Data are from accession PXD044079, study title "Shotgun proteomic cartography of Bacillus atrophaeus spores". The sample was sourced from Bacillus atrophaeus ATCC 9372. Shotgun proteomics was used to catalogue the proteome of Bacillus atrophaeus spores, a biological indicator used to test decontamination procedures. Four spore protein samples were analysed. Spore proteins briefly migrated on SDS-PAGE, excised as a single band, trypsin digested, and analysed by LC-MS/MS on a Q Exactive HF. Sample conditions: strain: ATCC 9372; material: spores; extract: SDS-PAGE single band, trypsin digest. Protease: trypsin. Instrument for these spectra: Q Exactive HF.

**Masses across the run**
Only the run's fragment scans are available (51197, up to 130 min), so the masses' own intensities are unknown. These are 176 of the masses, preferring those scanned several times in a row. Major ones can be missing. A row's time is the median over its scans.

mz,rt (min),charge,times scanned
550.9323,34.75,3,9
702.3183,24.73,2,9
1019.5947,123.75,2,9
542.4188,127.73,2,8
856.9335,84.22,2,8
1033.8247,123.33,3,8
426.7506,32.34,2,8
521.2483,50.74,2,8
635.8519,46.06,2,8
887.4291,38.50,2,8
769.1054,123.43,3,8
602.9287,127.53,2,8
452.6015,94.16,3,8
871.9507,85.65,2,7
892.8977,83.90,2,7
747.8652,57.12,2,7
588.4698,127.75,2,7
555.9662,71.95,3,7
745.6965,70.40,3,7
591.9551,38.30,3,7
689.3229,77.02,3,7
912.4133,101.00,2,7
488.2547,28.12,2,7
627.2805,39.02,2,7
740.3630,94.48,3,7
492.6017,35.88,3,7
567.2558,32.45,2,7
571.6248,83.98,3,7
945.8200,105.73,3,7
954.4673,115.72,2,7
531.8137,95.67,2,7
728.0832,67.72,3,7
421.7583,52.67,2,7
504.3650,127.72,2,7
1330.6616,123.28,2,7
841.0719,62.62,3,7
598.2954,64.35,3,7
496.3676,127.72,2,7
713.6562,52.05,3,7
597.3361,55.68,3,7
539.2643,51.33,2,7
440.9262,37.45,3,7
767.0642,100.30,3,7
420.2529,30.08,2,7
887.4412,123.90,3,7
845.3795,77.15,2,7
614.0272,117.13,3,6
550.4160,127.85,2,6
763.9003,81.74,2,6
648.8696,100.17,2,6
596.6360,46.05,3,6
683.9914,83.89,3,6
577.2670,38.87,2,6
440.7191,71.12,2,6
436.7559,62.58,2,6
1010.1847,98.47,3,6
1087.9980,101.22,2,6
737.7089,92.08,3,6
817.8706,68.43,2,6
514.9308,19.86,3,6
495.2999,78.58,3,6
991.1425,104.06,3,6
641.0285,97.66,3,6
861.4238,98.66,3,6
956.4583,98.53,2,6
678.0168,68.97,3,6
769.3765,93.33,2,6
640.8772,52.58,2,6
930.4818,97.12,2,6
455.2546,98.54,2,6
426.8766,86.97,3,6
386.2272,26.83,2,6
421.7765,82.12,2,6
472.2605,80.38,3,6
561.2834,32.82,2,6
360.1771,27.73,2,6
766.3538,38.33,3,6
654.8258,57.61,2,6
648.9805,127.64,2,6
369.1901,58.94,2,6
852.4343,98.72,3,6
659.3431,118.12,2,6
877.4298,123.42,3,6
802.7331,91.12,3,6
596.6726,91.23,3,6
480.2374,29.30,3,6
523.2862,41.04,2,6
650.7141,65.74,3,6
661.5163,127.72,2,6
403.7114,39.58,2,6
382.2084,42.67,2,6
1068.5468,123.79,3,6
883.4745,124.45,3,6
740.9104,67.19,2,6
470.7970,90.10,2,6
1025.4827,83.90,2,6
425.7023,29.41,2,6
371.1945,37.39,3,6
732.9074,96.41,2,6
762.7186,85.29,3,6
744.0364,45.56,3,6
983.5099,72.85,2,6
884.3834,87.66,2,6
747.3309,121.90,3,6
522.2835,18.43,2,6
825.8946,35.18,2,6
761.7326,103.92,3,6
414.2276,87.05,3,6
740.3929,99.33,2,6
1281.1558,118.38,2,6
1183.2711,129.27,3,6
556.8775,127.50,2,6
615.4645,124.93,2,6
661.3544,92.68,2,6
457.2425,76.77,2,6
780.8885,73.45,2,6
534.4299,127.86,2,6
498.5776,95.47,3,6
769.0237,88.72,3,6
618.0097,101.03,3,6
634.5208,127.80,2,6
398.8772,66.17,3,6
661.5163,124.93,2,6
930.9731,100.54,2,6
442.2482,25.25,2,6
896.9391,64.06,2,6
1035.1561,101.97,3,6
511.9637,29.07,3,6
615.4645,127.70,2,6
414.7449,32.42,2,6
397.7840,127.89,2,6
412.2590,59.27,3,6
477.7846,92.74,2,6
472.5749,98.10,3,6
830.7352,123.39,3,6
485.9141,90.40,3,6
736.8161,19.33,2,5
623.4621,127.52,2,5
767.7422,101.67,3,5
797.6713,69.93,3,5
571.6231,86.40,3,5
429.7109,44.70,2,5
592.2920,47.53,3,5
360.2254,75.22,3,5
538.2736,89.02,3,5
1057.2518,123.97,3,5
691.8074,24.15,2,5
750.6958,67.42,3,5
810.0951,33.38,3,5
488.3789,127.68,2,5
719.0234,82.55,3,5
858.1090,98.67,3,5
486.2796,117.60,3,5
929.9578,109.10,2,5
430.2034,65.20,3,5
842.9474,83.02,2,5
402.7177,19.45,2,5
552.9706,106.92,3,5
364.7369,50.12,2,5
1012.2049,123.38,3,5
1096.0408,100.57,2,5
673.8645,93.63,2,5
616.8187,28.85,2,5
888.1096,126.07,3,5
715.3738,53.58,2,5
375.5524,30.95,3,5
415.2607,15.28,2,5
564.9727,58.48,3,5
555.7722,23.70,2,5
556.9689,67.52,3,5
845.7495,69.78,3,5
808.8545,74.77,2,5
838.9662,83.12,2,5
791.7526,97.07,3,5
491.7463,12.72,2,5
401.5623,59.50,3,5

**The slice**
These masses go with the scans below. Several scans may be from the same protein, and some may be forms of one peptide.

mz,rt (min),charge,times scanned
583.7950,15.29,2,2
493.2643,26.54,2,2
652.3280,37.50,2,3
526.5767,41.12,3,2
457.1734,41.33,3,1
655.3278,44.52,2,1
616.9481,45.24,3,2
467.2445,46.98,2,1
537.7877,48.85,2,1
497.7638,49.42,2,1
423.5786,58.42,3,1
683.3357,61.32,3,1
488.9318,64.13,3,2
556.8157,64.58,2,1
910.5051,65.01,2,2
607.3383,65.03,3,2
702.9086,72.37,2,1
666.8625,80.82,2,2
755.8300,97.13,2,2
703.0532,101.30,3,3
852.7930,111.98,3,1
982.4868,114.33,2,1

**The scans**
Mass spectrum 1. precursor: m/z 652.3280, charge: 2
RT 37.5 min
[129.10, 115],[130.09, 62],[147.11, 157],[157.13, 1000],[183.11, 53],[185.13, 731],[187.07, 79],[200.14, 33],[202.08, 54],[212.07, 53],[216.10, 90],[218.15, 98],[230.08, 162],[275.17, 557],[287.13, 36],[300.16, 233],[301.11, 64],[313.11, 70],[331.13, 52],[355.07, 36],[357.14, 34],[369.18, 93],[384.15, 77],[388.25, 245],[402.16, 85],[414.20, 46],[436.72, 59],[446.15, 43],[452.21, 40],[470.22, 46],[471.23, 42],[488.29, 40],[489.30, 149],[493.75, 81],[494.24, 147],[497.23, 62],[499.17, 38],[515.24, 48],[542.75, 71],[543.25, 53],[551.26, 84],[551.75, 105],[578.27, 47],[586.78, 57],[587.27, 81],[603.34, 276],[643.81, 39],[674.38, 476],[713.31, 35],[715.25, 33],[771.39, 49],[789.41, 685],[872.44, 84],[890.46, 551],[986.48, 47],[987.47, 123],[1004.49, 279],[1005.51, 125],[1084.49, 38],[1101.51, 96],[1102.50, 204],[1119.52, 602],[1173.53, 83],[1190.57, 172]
Putative IDs:
#1 LADNTDANTIGAK - 0.99
Fragment assignments: 129.10 = y1-18 | 130.09 = y1-17 | 147.11 = y1 | 157.13 = a2 | 185.13 = b2 | 187.07 = int AD | 200.14 = y2-18 | 202.08 = int DN-28 | 216.10 = int NT | 218.15 = y2 | 230.08 = int DN | 275.17 = y3 | 287.13 = int ANT | 300.16 = b3 | 301.11 = int ADN | 313.11 = int DNT-18 | 331.13 = int DNT | 388.25 = y4 | 402.16 = int ADNT | 414.20 = b4 | 436.72 = y9-18^2 | 446.15 = int DNTD | 489.30 = y5 | 493.75 = y10-18^2 | 494.24 = y10-17^2 | 497.23 = b5-18 | 515.24 = b5 | 551.26 = y11-18^2 | 551.75 = y11-17^2 | 586.78 = y12-18^2 | 587.27 = y12-17^2 | 603.34 = y6 | 643.81 = p-17^2 | 674.38 = y7 | 771.39 = y8-18 | 789.41 = y8 | 872.44 = y9-18 | 890.46 = y9 | 986.48 = y10-18 | 987.47 = y10-17 | 1004.49 = y10 | 1101.51 = y11-18 | 1102.50 = y11-17 | 1119.52 = y11 | 1173.53 = y12-17 | 1190.57 = y12

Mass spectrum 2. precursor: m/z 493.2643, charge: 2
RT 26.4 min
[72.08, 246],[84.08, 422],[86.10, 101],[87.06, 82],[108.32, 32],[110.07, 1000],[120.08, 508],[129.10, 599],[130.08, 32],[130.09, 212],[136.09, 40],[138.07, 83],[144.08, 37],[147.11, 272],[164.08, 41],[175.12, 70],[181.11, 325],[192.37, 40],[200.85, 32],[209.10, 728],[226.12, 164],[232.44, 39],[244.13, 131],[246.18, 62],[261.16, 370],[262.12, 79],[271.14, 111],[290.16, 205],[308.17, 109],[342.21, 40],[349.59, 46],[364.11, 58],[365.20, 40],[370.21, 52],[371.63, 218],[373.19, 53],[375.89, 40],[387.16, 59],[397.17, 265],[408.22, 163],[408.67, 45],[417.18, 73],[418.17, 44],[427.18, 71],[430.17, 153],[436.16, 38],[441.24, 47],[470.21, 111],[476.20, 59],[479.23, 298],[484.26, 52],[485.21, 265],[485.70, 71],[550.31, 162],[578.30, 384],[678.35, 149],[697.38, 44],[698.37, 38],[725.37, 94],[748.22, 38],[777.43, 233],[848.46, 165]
Putative IDs:
#1 HAVGNVFNK - 0.99
Fragment assignments: 72.08 = immonium V | 84.08 = immonium K-17 | 87.06 = immonium N | 110.07 = immonium H | 120.08 = immonium F | 129.10 = y1-18 | 130.09 = y1-17 | 147.11 = y1 | 181.11 = a2 | 209.10 = b2 | 244.13 = y2-17 | 261.16 = y2 | 262.12 = int FN | 271.14 = int VGN | 290.16 = b3-18 | 308.17 = b3 | 365.20 = b4 | 370.21 = int VGNV | 408.22 = y3 | 479.23 = b5 | 484.26 = p-18^2 | 550.31 = a6 | 578.30 = b6 | 678.35 = y6 | 697.38 = a7 | 725.37 = b7 | 777.43 = y7 | 848.46 = y8

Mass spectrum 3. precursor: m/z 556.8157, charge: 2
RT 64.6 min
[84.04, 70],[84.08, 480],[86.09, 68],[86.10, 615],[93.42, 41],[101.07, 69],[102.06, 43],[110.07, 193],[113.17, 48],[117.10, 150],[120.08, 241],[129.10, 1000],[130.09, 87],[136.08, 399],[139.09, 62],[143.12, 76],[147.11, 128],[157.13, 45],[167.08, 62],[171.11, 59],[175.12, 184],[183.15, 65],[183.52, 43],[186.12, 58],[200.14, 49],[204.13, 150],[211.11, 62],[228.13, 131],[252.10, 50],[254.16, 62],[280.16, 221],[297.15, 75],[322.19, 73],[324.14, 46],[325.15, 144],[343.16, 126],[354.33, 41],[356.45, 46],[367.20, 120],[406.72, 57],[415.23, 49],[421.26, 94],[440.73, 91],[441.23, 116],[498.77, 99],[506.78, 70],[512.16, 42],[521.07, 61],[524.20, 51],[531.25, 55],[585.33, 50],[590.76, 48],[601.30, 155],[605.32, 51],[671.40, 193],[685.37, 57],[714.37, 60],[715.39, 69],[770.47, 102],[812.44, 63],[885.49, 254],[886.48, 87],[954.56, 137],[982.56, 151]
Putative IDs:
#1 VQDVIHVFR - 0.99
Fragment assignments: 84.04 = immonium Q-17 | 86.10 = immonium L/I | 101.07 = immonium Q | 110.07 = immonium H | 120.08 = immonium F | 175.12 = y1 | 200.14 = a2 | 211.11 = b2-17 | 228.13 = b2 | 322.19 = y2 | 325.15 = b3-18 | 343.16 = b3 | 421.26 = y3 | 498.77 = y8-17^2 | 671.40 = y5 | 770.47 = y6 | 885.49 = y7

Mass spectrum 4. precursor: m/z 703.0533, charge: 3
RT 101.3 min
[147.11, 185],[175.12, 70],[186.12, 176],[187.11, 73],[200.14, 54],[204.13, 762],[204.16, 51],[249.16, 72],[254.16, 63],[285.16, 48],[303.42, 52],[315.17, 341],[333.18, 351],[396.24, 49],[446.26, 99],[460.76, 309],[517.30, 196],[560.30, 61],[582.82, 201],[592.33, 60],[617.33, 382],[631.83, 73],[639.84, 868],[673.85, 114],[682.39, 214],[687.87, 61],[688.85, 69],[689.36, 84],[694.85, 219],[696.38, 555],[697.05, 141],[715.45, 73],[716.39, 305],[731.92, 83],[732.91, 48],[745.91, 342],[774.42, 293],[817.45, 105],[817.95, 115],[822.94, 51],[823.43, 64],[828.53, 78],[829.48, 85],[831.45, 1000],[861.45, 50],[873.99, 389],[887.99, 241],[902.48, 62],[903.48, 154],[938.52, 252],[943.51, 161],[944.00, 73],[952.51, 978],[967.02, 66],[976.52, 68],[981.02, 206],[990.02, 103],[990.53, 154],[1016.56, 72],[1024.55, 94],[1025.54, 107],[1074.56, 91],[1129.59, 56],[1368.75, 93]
Putative IDs:
#1 RPRPNVAEIMNIVGNIEGK - 0.99
Fragment assignments: 147.11 = y1 | 186.12 = y2-18 | 187.11 = y2-17 | 204.13 = y2 | 254.16 = b2 | 285.16 = int NVA | 315.17 = y3-18 | 333.18 = y3 | 396.24 = b7^2 | 446.26 = y4 | 460.76 = b8^2 | 517.30 = b9^2 | 560.30 = y5 | 582.82 = b10^2 | 617.33 = y6 | 639.84 = b11^2 | 687.87 = b12-17^2 | 696.38 = b12^2 | 697.05 = p-18^3 | 716.39 = y7 | 745.91 = b13^2 | 774.42 = b14^2 | 822.94 = b15-17^2 | 823.43 = b15-17^2 13C | 829.48 = y8 | 831.45 = b15^2 | 887.99 = b16^2 | 903.48 = b8-17 | 943.51 = y9 | 944.00 = b17-17^2 | 952.51 = b17^2 | 967.02 = y18-18^2 | 981.02 = b18^2 | 1016.56 = b9-17 | 1074.56 = y10

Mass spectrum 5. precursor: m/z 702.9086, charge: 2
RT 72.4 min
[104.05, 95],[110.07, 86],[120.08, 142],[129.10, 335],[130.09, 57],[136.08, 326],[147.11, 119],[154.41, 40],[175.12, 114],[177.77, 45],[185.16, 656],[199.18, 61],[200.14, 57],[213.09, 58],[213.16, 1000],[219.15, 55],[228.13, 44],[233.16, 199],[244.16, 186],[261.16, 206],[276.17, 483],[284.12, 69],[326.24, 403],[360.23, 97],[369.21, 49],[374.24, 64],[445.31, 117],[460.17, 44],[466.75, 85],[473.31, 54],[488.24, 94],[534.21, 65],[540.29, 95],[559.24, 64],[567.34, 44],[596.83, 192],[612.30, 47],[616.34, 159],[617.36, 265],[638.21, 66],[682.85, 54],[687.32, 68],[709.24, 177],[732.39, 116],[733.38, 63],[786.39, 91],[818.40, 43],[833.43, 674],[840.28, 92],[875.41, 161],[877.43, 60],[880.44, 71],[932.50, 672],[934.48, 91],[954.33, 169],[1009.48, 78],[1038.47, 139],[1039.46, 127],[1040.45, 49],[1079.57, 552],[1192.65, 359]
Putative IDs:
#1 VLLFVTDNEKVK - 0.99
Fragment assignments: 120.08 = immonium F | 129.10 = y1-18 | 130.09 = y1-17 | 147.11 = y1 | 185.16 = a2 | 213.16 = b2 | 233.16 = int LF-28 | 261.16 = int LF | 326.24 = b3 | 360.23 = int LFV | 374.24 = int LLF | 445.31 = a4 | 460.17 = int TDNE | 466.75 = y8^2 | 473.31 = b4 | 540.29 = y9^2 | 596.83 = y10^2 | 617.36 = y5 | 732.39 = y6 | 833.43 = y7 | 932.50 = y8 | 1079.57 = y9 | 1192.65 = y10
Apparently also in the isolation window: APDIEFTATTDPK/2 at m/z 703.35, with 244.16 = y2 | 284.12 = b3 | 733.38 = y7 | 880.44 = y8 | 1009.48 = y9

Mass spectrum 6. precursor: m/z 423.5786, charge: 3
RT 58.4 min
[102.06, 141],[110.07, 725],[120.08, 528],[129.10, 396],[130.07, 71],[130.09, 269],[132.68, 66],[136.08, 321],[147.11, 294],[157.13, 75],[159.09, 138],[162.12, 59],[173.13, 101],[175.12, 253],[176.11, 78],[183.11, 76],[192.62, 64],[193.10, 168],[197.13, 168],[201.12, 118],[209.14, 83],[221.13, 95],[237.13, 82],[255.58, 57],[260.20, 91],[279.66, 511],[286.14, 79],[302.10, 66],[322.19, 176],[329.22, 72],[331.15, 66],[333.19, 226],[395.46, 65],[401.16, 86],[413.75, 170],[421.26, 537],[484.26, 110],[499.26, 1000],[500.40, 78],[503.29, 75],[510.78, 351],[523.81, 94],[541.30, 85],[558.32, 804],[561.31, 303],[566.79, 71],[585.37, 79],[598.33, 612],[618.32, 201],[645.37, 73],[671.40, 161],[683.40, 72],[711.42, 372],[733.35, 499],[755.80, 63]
Compared with scan 3, the neutral mass is about 156.10 Da heavier. Recurring here: that scan's y1, y2, y3 and y5. Shifted by that mass: scan 3's b3 to 499.26 (b4 here).
Putative IDs:
#1 RVQDVIHVFR - 0.99
Fragment assignments: 110.07 = immonium H | 120.08 = b2-17^2 | 175.12 = y1 | 192.62 = b3^2 | 209.14 = int HV-28 | 237.13 = int HV | 279.66 = y4^2 | 322.19 = y2 | 421.26 = y3 | 499.26 = b4 | 558.32 = y4 | 598.33 = b5 | 671.40 = y5 | 711.42 = b6

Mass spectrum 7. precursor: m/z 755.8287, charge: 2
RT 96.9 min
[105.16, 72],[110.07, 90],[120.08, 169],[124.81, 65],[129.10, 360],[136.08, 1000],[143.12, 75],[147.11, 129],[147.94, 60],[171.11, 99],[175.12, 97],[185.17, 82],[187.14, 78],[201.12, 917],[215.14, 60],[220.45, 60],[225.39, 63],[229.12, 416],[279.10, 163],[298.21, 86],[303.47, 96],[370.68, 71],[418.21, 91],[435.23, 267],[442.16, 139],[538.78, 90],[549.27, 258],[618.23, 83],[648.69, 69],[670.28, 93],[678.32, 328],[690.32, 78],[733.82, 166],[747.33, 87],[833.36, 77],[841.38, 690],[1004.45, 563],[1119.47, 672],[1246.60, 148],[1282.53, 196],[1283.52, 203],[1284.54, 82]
Putative IDs:
#1 DLYDYYENPYR - 0.99
Fragment assignments: 136.08 = immonium Y | 175.12 = y1 | 201.12 = a2 | 229.12 = b2 | 279.10 = int YD | 418.21 = y3-17 | 435.23 = y3 | 442.16 = int YDY | 549.27 = y4 | 670.28 = b5 | 678.32 = y5 | 841.38 = y6 | 1004.45 = y7 | 1119.47 = y8 | 1282.53 = y9 | 1283.52 = y9 13C

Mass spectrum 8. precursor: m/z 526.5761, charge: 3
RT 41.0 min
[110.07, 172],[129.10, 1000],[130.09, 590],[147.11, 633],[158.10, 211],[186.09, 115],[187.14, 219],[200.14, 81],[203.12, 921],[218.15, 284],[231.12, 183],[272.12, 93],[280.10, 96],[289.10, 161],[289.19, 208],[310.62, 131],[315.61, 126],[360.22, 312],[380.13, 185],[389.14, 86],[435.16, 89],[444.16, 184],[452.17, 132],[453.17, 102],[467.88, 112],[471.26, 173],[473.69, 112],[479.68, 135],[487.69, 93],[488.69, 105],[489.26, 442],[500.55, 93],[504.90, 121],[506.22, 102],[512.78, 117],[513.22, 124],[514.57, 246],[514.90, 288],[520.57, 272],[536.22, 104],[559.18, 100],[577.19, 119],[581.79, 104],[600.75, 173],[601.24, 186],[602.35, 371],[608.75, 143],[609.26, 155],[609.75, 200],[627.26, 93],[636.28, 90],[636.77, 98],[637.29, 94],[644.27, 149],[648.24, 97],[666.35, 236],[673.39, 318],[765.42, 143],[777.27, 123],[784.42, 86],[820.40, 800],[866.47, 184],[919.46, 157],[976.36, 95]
Putative IDs:
#1 M[+15.9949]DEGEGAANVIDAAAK - 0.90
Fragment assignments: 129.10 = y1-18 | 130.09 = y1-17 | 147.11 = y1 | 200.14 = y2-18 | 218.15 = y2 | 289.19 = y3 | 360.22 = y4 | 520.57 = p-18^3 | 777.27 = b8 | 784.42 = y8-17

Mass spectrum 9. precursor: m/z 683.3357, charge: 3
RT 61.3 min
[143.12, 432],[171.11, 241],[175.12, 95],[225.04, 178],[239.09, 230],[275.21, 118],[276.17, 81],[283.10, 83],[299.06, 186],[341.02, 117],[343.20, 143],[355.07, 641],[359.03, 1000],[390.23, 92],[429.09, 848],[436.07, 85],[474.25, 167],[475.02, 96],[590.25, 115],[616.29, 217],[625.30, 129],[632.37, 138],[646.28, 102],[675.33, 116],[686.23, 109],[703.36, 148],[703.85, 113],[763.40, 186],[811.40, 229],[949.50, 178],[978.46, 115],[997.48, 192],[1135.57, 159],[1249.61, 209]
Putative IDs:
#1 GLEQGSAGVNGESVMLEDKK - 0.90
Fragment assignments: 143.12 = a2 | 171.11 = b2 | 275.21 = y2 | 390.23 = y3 | 616.29 = y11-18^2 | 625.30 = y11^2 | 632.37 = y5 | 703.36 = y13^2 | 763.40 = y6 | 949.50 = y8 | 1135.57 = y10 | 1249.61 = y11

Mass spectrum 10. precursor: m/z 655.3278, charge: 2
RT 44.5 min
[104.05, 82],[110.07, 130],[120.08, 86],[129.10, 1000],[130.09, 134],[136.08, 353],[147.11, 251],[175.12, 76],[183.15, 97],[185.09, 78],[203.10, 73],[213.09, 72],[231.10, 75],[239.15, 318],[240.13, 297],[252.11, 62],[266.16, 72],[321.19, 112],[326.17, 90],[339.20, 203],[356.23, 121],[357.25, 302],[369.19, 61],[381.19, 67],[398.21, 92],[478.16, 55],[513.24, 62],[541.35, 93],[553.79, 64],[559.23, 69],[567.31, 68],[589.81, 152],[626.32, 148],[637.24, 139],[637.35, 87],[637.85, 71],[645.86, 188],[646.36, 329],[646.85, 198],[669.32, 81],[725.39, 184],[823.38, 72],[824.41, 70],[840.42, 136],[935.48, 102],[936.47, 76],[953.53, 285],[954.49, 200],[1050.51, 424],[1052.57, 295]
Putative IDs:
#1 MKDDQSFTPIK - 0.99
Fragment assignments: 104.05 = immonium M | 120.08 = immonium F | 129.10 = y1-18 | 130.09 = y1-17 | 147.11 = y1 | 357.25 = y3 | 589.81 = y10^2 | 935.48 = y8 | 1050.51 = y9
Apparently also in the isolation window: QKVLDVLDNHK/2 at m/z 654.87, with 356.23 = b3 | 398.21 = y3 | 513.24 = y4 | 1052.57 = y9

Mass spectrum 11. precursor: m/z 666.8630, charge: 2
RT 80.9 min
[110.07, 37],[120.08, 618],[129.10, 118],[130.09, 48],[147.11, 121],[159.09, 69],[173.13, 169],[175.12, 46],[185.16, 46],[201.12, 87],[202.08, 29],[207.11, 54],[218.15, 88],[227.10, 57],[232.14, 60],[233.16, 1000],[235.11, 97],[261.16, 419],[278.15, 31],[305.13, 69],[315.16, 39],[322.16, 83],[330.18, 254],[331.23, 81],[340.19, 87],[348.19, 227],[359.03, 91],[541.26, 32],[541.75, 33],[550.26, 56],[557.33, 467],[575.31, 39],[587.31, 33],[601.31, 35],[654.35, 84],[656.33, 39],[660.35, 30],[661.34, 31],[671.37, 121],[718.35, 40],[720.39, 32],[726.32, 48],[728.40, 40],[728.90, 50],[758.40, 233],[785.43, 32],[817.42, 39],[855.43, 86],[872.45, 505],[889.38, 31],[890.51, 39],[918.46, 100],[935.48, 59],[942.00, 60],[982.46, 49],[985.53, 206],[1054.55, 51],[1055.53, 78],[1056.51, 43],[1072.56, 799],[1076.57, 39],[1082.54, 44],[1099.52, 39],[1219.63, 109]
Putative IDs:
#1 IFSLNSNPELAK - 0.99
Fragment assignments: 120.08 = immonium F | 129.10 = y1-18 | 130.09 = y1-17 | 147.11 = y1 | 201.12 = y2-17 | 202.08 = int NS | 207.11 = int FS-28 | 218.15 = y2 | 227.10 = int PE | 233.16 = a2 | 235.11 = int FS | 261.16 = b2 | 315.16 = int SLN | 330.18 = b3-18 | 331.23 = y3 | 340.19 = int PEL | 348.19 = b3 | 557.33 = y5 | 575.31 = b5 | 601.31 = y11-18^2 | 654.35 = y6-17 | 671.37 = y6 | 758.40 = y7 | 855.43 = b8-18 | 872.45 = y8 | 985.53 = y9 | 1054.55 = y10-18 | 1055.53 = y10-17 | 1072.56 = y10 | 1219.63 = y11

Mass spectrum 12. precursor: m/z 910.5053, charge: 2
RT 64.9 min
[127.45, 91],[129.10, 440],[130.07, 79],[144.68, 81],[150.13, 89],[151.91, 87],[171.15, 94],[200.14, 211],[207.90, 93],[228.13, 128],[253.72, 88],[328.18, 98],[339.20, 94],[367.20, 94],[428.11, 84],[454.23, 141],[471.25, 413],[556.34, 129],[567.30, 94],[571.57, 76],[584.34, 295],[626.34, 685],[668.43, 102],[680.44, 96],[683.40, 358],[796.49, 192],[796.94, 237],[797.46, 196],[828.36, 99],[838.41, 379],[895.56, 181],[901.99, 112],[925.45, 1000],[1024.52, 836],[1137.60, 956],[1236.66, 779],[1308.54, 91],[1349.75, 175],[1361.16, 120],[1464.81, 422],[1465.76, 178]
Putative IDs:
#1 NLKDIVIVSPDHGGVTR - 0.99
Fragment assignments: 200.14 = a2 | 228.13 = b2 | 328.18 = int DIV | 339.20 = b3-17 | 454.23 = b4-17 | 471.25 = b4 | 556.34 = a5 | 567.30 = b5-17 | 584.34 = b5 | 626.34 = y6 | 683.40 = b6 | 796.49 = b7 | 796.94 = y15^2 | 838.41 = y8 | 895.56 = b8 | 901.99 = p-17^2 | 925.45 = y9 | 1024.52 = y10 | 1137.60 = y11 | 1236.66 = y12 | 1349.75 = y13

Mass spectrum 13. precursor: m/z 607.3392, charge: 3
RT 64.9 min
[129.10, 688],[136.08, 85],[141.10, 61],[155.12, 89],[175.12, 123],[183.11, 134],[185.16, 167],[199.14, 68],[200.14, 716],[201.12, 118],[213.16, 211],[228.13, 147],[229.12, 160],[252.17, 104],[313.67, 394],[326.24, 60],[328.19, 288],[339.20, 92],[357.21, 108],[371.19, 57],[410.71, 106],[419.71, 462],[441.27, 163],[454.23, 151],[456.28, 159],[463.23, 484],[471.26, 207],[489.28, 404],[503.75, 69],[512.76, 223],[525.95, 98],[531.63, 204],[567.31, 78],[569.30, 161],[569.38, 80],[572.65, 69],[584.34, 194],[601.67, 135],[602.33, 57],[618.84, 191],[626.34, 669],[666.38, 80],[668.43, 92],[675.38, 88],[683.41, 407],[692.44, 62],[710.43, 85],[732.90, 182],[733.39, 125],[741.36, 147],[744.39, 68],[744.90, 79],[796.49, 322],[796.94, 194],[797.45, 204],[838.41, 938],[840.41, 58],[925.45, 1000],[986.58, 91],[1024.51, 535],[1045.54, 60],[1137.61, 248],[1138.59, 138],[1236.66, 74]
Same neutral mass as scan 12, at another charge and at about the same time. Recurring here: scan 12's b7, y6, y8, y9, y10, y11, y12 and y15^2.
Putative IDs:
#1 NLKDIVIVSPDHGGVTR - 0.99
Fragment assignments: 175.12 = y1 | 183.11 = int VT-18 | 185.16 = int IV-28 | 200.14 = a2 | 201.12 = int VT | 213.16 = int IV | 228.13 = b2 | 229.12 = int DI | 313.67 = y6^2 | 326.24 = int IVI | 328.19 = int DIV | 339.20 = b3-17 | 357.21 = int LKD | 371.19 = y7^2 | 410.71 = y8-18^2 | 419.71 = y8^2 | 441.27 = int DIVI | 454.23 = b4-17 | 456.28 = int KDIV | 463.23 = y9^2 | 471.26 = b4 | 489.28 = y5 | 503.75 = y10-18^2 | 512.76 = y10^2 | 531.63 = y15^3 | 567.31 = b5-17 | 569.30 = y11^2 | 584.34 = b5 | 601.67 = p-17^3 | 618.84 = y12^2 | 626.34 = y6 | 675.38 = y13^2 | 683.41 = b6 | 732.90 = y14^2 | 741.36 = y7 | 796.49 = b7 | 796.94 = y15^2 | 838.41 = y8 | 925.45 = y9 | 1024.51 = y10 | 1137.61 = y11 | 1236.66 = y12

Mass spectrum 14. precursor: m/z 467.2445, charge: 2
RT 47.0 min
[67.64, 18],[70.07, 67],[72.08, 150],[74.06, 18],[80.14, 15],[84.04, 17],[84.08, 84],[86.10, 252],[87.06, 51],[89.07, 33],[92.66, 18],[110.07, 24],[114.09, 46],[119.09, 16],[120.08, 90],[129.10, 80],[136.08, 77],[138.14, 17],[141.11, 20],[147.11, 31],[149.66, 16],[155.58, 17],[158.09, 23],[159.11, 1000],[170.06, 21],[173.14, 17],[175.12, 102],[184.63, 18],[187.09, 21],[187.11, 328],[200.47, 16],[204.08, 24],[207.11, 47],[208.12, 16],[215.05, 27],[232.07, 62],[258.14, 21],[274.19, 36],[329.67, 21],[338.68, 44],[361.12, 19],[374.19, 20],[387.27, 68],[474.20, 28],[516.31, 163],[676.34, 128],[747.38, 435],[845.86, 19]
Putative IDs:
#1 SVAC[+57.0215]ELVR - 0.99
Fragment assignments: 72.08 = immonium V | 84.04 = immonium E-18 | 86.10 = immonium L/I | 158.09 = y1-17 | 159.11 = a2 | 175.12 = y1 | 187.11 = b2 | 204.08 = int AC[+57.0215]-28 | 232.07 = int AC[+57.0215] | 258.14 = b3 | 274.19 = y2 | 329.67 = y5-18^2 | 338.68 = y5^2 | 361.12 = int AC[+57.0215]E | 374.19 = y6^2 | 387.27 = y3 | 474.20 = int AC[+57.0215]EL | 516.31 = y4 | 676.34 = y5 | 747.38 = y6

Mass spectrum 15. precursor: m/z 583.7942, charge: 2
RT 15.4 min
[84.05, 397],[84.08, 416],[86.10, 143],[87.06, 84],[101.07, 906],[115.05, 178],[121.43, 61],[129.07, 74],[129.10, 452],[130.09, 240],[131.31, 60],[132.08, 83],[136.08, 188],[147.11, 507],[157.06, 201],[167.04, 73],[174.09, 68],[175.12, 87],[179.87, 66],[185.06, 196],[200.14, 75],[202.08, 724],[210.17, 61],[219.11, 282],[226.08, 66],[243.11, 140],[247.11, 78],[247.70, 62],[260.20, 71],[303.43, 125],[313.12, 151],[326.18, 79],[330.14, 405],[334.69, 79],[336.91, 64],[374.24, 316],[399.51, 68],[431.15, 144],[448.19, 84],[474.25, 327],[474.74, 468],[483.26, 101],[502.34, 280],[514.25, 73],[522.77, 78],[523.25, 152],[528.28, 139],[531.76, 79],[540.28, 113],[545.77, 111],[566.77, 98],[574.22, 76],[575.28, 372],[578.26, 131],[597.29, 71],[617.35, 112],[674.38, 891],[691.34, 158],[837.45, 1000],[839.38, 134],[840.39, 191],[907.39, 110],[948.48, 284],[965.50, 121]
Putative IDs:
#1 SNQYGDKNLK - 0.99
Fragment assignments: 84.05 = immonium Q-17 | 84.08 = immonium K-17 | 86.10 = immonium L/I | 87.06 = immonium N | 101.07 = immonium Q | 129.10 = y1-18 | 130.09 = y1-17 | 136.08 = immonium Y | 147.11 = y1 | 174.09 = a2 | 185.06 = b2-17 | 202.08 = b2 | 243.11 = int NQ | 260.20 = y2 | 313.12 = b3-17 | 330.14 = b3 | 374.24 = y3 | 474.25 = y8-18^2 | 474.74 = y8-17^2 | 483.26 = y8^2 | 502.34 = y4 | 531.76 = y9-17^2 | 540.28 = y9^2 | 575.28 = p-17^2 | 617.35 = y5 | 674.38 = y6 | 837.45 = y7 | 907.39 = b8 | 948.48 = y8-17 | 965.50 = y8

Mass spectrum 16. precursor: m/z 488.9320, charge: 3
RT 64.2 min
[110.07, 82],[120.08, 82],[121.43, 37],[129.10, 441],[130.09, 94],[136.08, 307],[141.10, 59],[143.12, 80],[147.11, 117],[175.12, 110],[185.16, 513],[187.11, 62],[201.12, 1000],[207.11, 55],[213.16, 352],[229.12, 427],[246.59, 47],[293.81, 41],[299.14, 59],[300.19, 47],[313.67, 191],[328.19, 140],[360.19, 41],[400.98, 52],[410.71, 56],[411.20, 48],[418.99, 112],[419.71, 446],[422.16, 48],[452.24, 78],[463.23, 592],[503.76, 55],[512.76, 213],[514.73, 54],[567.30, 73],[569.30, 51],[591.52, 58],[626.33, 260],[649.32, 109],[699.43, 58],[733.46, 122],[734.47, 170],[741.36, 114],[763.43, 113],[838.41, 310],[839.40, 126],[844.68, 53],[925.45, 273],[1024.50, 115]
Against scan 13, this peptide measures about 355.22 Da lighter. The peaks in common include that scan's y7, y8, y8^2, y9, y9^2, y10, y10^2 and y11^2. Moved by the same mass: that scan's b5 to 229.12 (b2 here), b6 to 328.19 (b3 here).
Putative IDs:
#1 DIVIVSPDHGGVTR - 0.99
Fragment assignments: 110.07 = immonium H | 175.12 = y1 | 185.16 = int IV-28 | 187.11 = int VS | 201.12 = a2 | 213.16 = int IV | 229.12 = b2 | 300.19 = a3 | 313.67 = y6^2 | 328.19 = b3 | 410.71 = y8-18^2 | 411.20 = y8-17^2 | 419.71 = y8^2 | 463.23 = y9^2 | 503.76 = y10-18^2 | 512.76 = y10^2 | 569.30 = y11^2 | 626.33 = y6 | 741.36 = y7 | 838.41 = y8 | 925.45 = y9 | 1024.50 = y10

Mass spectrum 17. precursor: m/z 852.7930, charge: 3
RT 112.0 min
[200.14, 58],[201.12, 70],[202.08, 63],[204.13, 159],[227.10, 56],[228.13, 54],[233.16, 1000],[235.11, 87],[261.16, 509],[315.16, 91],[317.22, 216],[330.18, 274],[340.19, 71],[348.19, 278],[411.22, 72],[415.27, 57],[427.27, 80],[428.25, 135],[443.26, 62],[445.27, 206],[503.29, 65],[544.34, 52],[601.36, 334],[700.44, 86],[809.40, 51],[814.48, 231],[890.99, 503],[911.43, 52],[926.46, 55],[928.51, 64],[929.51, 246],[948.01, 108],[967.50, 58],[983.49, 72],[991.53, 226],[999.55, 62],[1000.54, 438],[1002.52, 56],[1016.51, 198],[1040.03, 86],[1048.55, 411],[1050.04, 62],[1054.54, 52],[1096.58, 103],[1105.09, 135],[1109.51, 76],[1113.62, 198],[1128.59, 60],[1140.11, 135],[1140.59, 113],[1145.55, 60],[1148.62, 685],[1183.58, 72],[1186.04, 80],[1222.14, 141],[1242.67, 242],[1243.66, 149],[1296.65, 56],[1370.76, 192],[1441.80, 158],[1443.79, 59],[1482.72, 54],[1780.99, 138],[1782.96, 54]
Against scan 11, the neutral mass is about 1223.65 Da heavier. The peaks in common include scan 11's b2 and b3. Shifted by that mass: scan 11's y1 to 1370.76 (y13 here), y2 to 1441.80 (y14 here), y5 to 1780.99 (y17 here).
Putative IDs:
#1 IFSLNSNPELAKEIADNVGVQLGK - 0.99
Fragment assignments: 200.14 = int AK | 201.12 = int SL | 202.08 = int NS | 204.13 = y2 | 227.10 = int PE | 228.13 = int LN | 233.16 = a2 | 235.11 = int FS | 261.16 = b2 | 315.16 = int SLN | 317.22 = y3 | 330.18 = b3-18 | 340.19 = int PEL | 348.19 = b3 | 411.22 = int PELA | 427.27 = y4-18 | 428.25 = y4-17 | 443.26 = b4-18 | 445.27 = y4 | 544.34 = y5 | 601.36 = y6 | 700.44 = y7 | 814.48 = y8 | 890.99 = y17^2 | 929.51 = y9 | 948.01 = y18^2 | 991.53 = y19^2 | 1000.54 = y10 | 1040.03 = y20-17^2 | 1048.55 = y20^2 | 1096.58 = y11-17 | 1105.09 = y21^2 | 1113.62 = y11 | 1140.11 = y22-17^2 | 1148.62 = y22^2 | 1222.14 = y23^2 | 1242.67 = y12 | 1370.76 = y13 | 1441.80 = y14 | 1780.99 = y17

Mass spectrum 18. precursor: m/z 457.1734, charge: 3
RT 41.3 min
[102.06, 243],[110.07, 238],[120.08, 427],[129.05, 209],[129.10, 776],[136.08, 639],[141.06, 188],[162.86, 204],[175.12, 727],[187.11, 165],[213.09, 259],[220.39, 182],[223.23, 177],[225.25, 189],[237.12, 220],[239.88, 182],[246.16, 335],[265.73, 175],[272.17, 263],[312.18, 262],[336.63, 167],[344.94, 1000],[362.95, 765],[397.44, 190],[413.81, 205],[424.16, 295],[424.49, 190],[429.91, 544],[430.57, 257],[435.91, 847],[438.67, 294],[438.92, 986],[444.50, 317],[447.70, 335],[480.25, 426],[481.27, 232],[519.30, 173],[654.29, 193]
Putative IDs: none found

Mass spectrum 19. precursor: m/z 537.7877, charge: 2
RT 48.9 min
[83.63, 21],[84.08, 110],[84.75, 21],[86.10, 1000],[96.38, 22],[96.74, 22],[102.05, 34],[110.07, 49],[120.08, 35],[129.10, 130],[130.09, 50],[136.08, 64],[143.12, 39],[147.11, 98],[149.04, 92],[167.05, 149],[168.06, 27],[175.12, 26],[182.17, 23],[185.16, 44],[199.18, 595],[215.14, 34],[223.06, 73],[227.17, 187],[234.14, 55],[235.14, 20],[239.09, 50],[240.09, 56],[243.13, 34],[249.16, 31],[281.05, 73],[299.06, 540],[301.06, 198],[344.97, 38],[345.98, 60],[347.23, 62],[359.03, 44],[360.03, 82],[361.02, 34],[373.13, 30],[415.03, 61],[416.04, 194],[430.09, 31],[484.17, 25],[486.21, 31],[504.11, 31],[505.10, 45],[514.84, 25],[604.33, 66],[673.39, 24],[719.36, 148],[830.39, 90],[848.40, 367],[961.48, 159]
Putative IDs:
#1 ILEDEQLSK - 0.99
Fragment assignments: 84.08 = immonium K-17 | 86.10 = immonium L/I | 102.05 = immonium E | 129.10 = y1-18 | 130.09 = y1-17 | 147.11 = y1 | 199.18 = a2 | 215.14 = int LE-28 | 227.17 = b2 | 234.14 = y2 | 243.13 = int LE | 347.23 = y3 | 373.13 = int DEQ | 604.33 = y5 | 719.36 = y6 | 830.39 = y7-18 | 848.40 = y7 | 961.48 = y8

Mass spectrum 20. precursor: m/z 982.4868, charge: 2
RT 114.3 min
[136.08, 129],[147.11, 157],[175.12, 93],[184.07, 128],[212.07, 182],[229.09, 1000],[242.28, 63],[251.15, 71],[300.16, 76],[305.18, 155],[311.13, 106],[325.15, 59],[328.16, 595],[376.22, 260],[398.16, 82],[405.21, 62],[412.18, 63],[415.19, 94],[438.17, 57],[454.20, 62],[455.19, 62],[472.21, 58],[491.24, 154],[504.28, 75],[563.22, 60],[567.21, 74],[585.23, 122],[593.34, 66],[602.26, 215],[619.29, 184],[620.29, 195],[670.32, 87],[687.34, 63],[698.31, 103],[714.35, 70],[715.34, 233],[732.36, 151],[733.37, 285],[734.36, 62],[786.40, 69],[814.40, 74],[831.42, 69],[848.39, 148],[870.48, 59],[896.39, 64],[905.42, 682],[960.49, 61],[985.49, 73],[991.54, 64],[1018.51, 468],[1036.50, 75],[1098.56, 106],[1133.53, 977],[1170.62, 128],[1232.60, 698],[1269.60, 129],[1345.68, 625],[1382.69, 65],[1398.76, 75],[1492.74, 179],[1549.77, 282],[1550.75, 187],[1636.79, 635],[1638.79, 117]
Putative IDs:
#1 NNVSGFLVDIGDIEDASAK - 0.99
Fragment assignments: 147.11 = y1 | 212.07 = b2-17 | 229.09 = b2 | 300.16 = a3 | 305.18 = y3 | 311.13 = b3-17 | 328.16 = b3 | 376.22 = y4 | 398.16 = b4-17 | 405.21 = int SGFL | 415.19 = b4 | 454.20 = b5-18 | 455.19 = b5-17 | 472.21 = b5 | 491.24 = y5 | 602.26 = b6-17 | 619.29 = b6 | 620.29 = y6 | 714.35 = b7-18 | 715.34 = b7-17 | 732.36 = b7 | 733.37 = y7 | 814.40 = b8-17 | 831.42 = b8 | 848.39 = y8 | 905.42 = y9 | 1018.51 = y10 | 1098.56 = b11-18 | 1133.53 = y11 | 1232.60 = y12 | 1345.68 = y13 | 1492.74 = y14 | 1549.77 = y15 | 1636.79 = y16

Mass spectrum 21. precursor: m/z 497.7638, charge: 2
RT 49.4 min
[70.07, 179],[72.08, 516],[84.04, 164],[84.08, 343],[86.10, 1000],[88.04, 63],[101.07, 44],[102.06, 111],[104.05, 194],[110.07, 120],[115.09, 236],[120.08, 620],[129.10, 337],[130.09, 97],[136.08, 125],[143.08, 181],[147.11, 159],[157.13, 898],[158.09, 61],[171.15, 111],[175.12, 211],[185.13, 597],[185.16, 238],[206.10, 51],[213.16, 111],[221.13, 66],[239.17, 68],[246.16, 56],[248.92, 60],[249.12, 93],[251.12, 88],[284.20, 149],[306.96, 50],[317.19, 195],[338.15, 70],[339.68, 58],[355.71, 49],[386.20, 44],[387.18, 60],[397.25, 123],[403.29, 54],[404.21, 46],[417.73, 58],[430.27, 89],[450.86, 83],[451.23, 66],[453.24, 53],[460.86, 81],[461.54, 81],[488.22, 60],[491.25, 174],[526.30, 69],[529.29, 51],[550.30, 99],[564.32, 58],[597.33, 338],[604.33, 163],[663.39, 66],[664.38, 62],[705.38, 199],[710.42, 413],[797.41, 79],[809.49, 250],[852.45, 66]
Putative IDs:
#1 AAFTLSQEK - 0.99
Fragment assignments: 84.04 = immonium E-18 | 84.08 = immonium K-17 | 86.10 = immonium L/I | 101.07 = immonium Q | 102.06 = immonium E | 115.09 = a2 | 120.08 = immonium F | 129.10 = y1-18 | 130.09 = y1-17 | 143.08 = b2 | 147.11 = y1 | 386.20 = y3-18 | 387.18 = y3-17 | 404.21 = y3 | 453.24 = y8-18^2 | 491.25 = y4 | 604.33 = y5 | 705.38 = y6 | 852.45 = y7
Apparently also in the isolation window: AIVLAEHLK/2 at m/z 497.31, with 185.13 = b2 | 284.20 = b3 | 397.25 = y3 | 597.33 = y5 | 710.42 = y6 | 809.49 = y7

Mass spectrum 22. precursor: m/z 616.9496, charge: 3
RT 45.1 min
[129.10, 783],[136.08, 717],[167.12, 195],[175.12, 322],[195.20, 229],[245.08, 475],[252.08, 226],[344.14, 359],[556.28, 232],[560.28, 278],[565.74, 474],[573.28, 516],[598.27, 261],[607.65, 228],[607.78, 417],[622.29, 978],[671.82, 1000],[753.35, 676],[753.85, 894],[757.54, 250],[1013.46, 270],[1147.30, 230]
Putative IDs:
#1 EDVYVLSHDDDRTER - 0.90
Fragment assignments: 136.08 = immonium Y | 175.12 = y1 | 245.08 = b2 | 344.14 = b3 | 565.74 = y9^2 | 622.29 = y10^2 | 671.82 = y11^2 | 753.35 = y12^2 | 753.85 = y12^2 13C

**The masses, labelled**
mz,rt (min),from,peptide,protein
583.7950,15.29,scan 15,SNQYGDKNLK,prs
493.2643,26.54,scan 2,HAVGNVFNK,Heat stress induced protein (A0ABM5LTQ7)
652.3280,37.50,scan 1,LADNTDANTIGAK,Heat stress induced protein (A0ABM5LTQ7)
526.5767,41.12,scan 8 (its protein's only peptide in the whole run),M[+15.9949]DEGEGAANVIDAAAK,Nucleoside permease (A0ABM5M0M5) (rests on one peptide)
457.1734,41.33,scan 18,unknown,-
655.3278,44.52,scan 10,MKDDQSFTPIK,Inner spore coat protein (A0ABM5LTJ9)
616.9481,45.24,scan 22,EDVYVLSHDDDRTER,Heat stress induced protein (A0ABM5LTQ7)
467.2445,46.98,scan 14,SVAC[+57.0215]ELVR,N-acetyl-alpha-D-glucosaminyl L-malate synthase BshA (A0ABM5LXX0)
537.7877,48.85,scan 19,ILEDEQLSK,N-acetyl-alpha-D-glucosaminyl L-malate synthase BshA (A0ABM5LXX0)
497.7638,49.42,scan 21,AAFTLSQEK,Uncharacterized protein (A0ABM5M3A1)
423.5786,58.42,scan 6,RVQDVIHVFR,N-acetyl-alpha-D-glucosaminyl L-malate synthase BshA (A0ABM5LXX0)
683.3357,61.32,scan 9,GLEQGSAGVNGESVMLEDKK,Uncharacterized protein (A0ABM5M3A1)
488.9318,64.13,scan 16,DIVIVSPDHGGVTR,prs
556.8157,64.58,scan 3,VQDVIHVFR,N-acetyl-alpha-D-glucosaminyl L-malate synthase BshA (A0ABM5LXX0)
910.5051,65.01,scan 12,NLKDIVIVSPDHGGVTR,prs
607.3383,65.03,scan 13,NLKDIVIVSPDHGGVTR,prs
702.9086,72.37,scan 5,VLLFVTDNEKVK,Heat stress induced protein (A0ABM5LTQ7)
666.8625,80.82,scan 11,IFSLNSNPELAK,prs
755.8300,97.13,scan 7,DLYDYYENPYR,Inner spore coat protein (A0ABM5LTJ9)
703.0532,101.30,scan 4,RPRPNVAEIMNIVGNIEGK,prs
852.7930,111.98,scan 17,IFSLNSNPELAKEIADNVGVQLGK,prs
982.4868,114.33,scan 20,NNVSGFLVDIGDIEDASAK,N-acetyl-alpha-D-glucosaminyl L-malate synthase BshA (A0ABM5LXX0)

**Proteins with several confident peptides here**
- Scans 1, 2, 5 and 22: 4 peptides of Heat stress induced protein (BATR1942_01355, A0ABM5LTQ7). These scans cover residues 29-56, 62-70 and 101-112 of its 115 residues.
- Scans 3, 6, 14, 19 and 20: 5 peptides of N-acetyl-alpha-D-glucosaminyl L-malate synthase BshA (BATR1942_09095, A0ABM5LXX0). These scans cover residues 213-222, 242-249, 313-331 and 335-343 of its 377 residues.
- Scans 4, 11, 12, 13, 15, 16 and 17: 6 peptides of Ribose-phosphate pyrophosphokinase (prs, A0ABM5M3B0). These scans cover residues 2-35, 165-181 and 200-218 of its 317 residues.
- Scans 7 and 10: 2 peptides of Inner spore coat protein (BATR1942_01030, A0ABM5LTJ9). These scans cover residues 1-11 and 63-73 of its 82 residues.
- Scans 9 and 21: 2 peptides of Uncharacterized protein (BATR1942_18200, A0ABM5M3A1). These scans cover residues 87-106 and 315-323 of its 391 residues.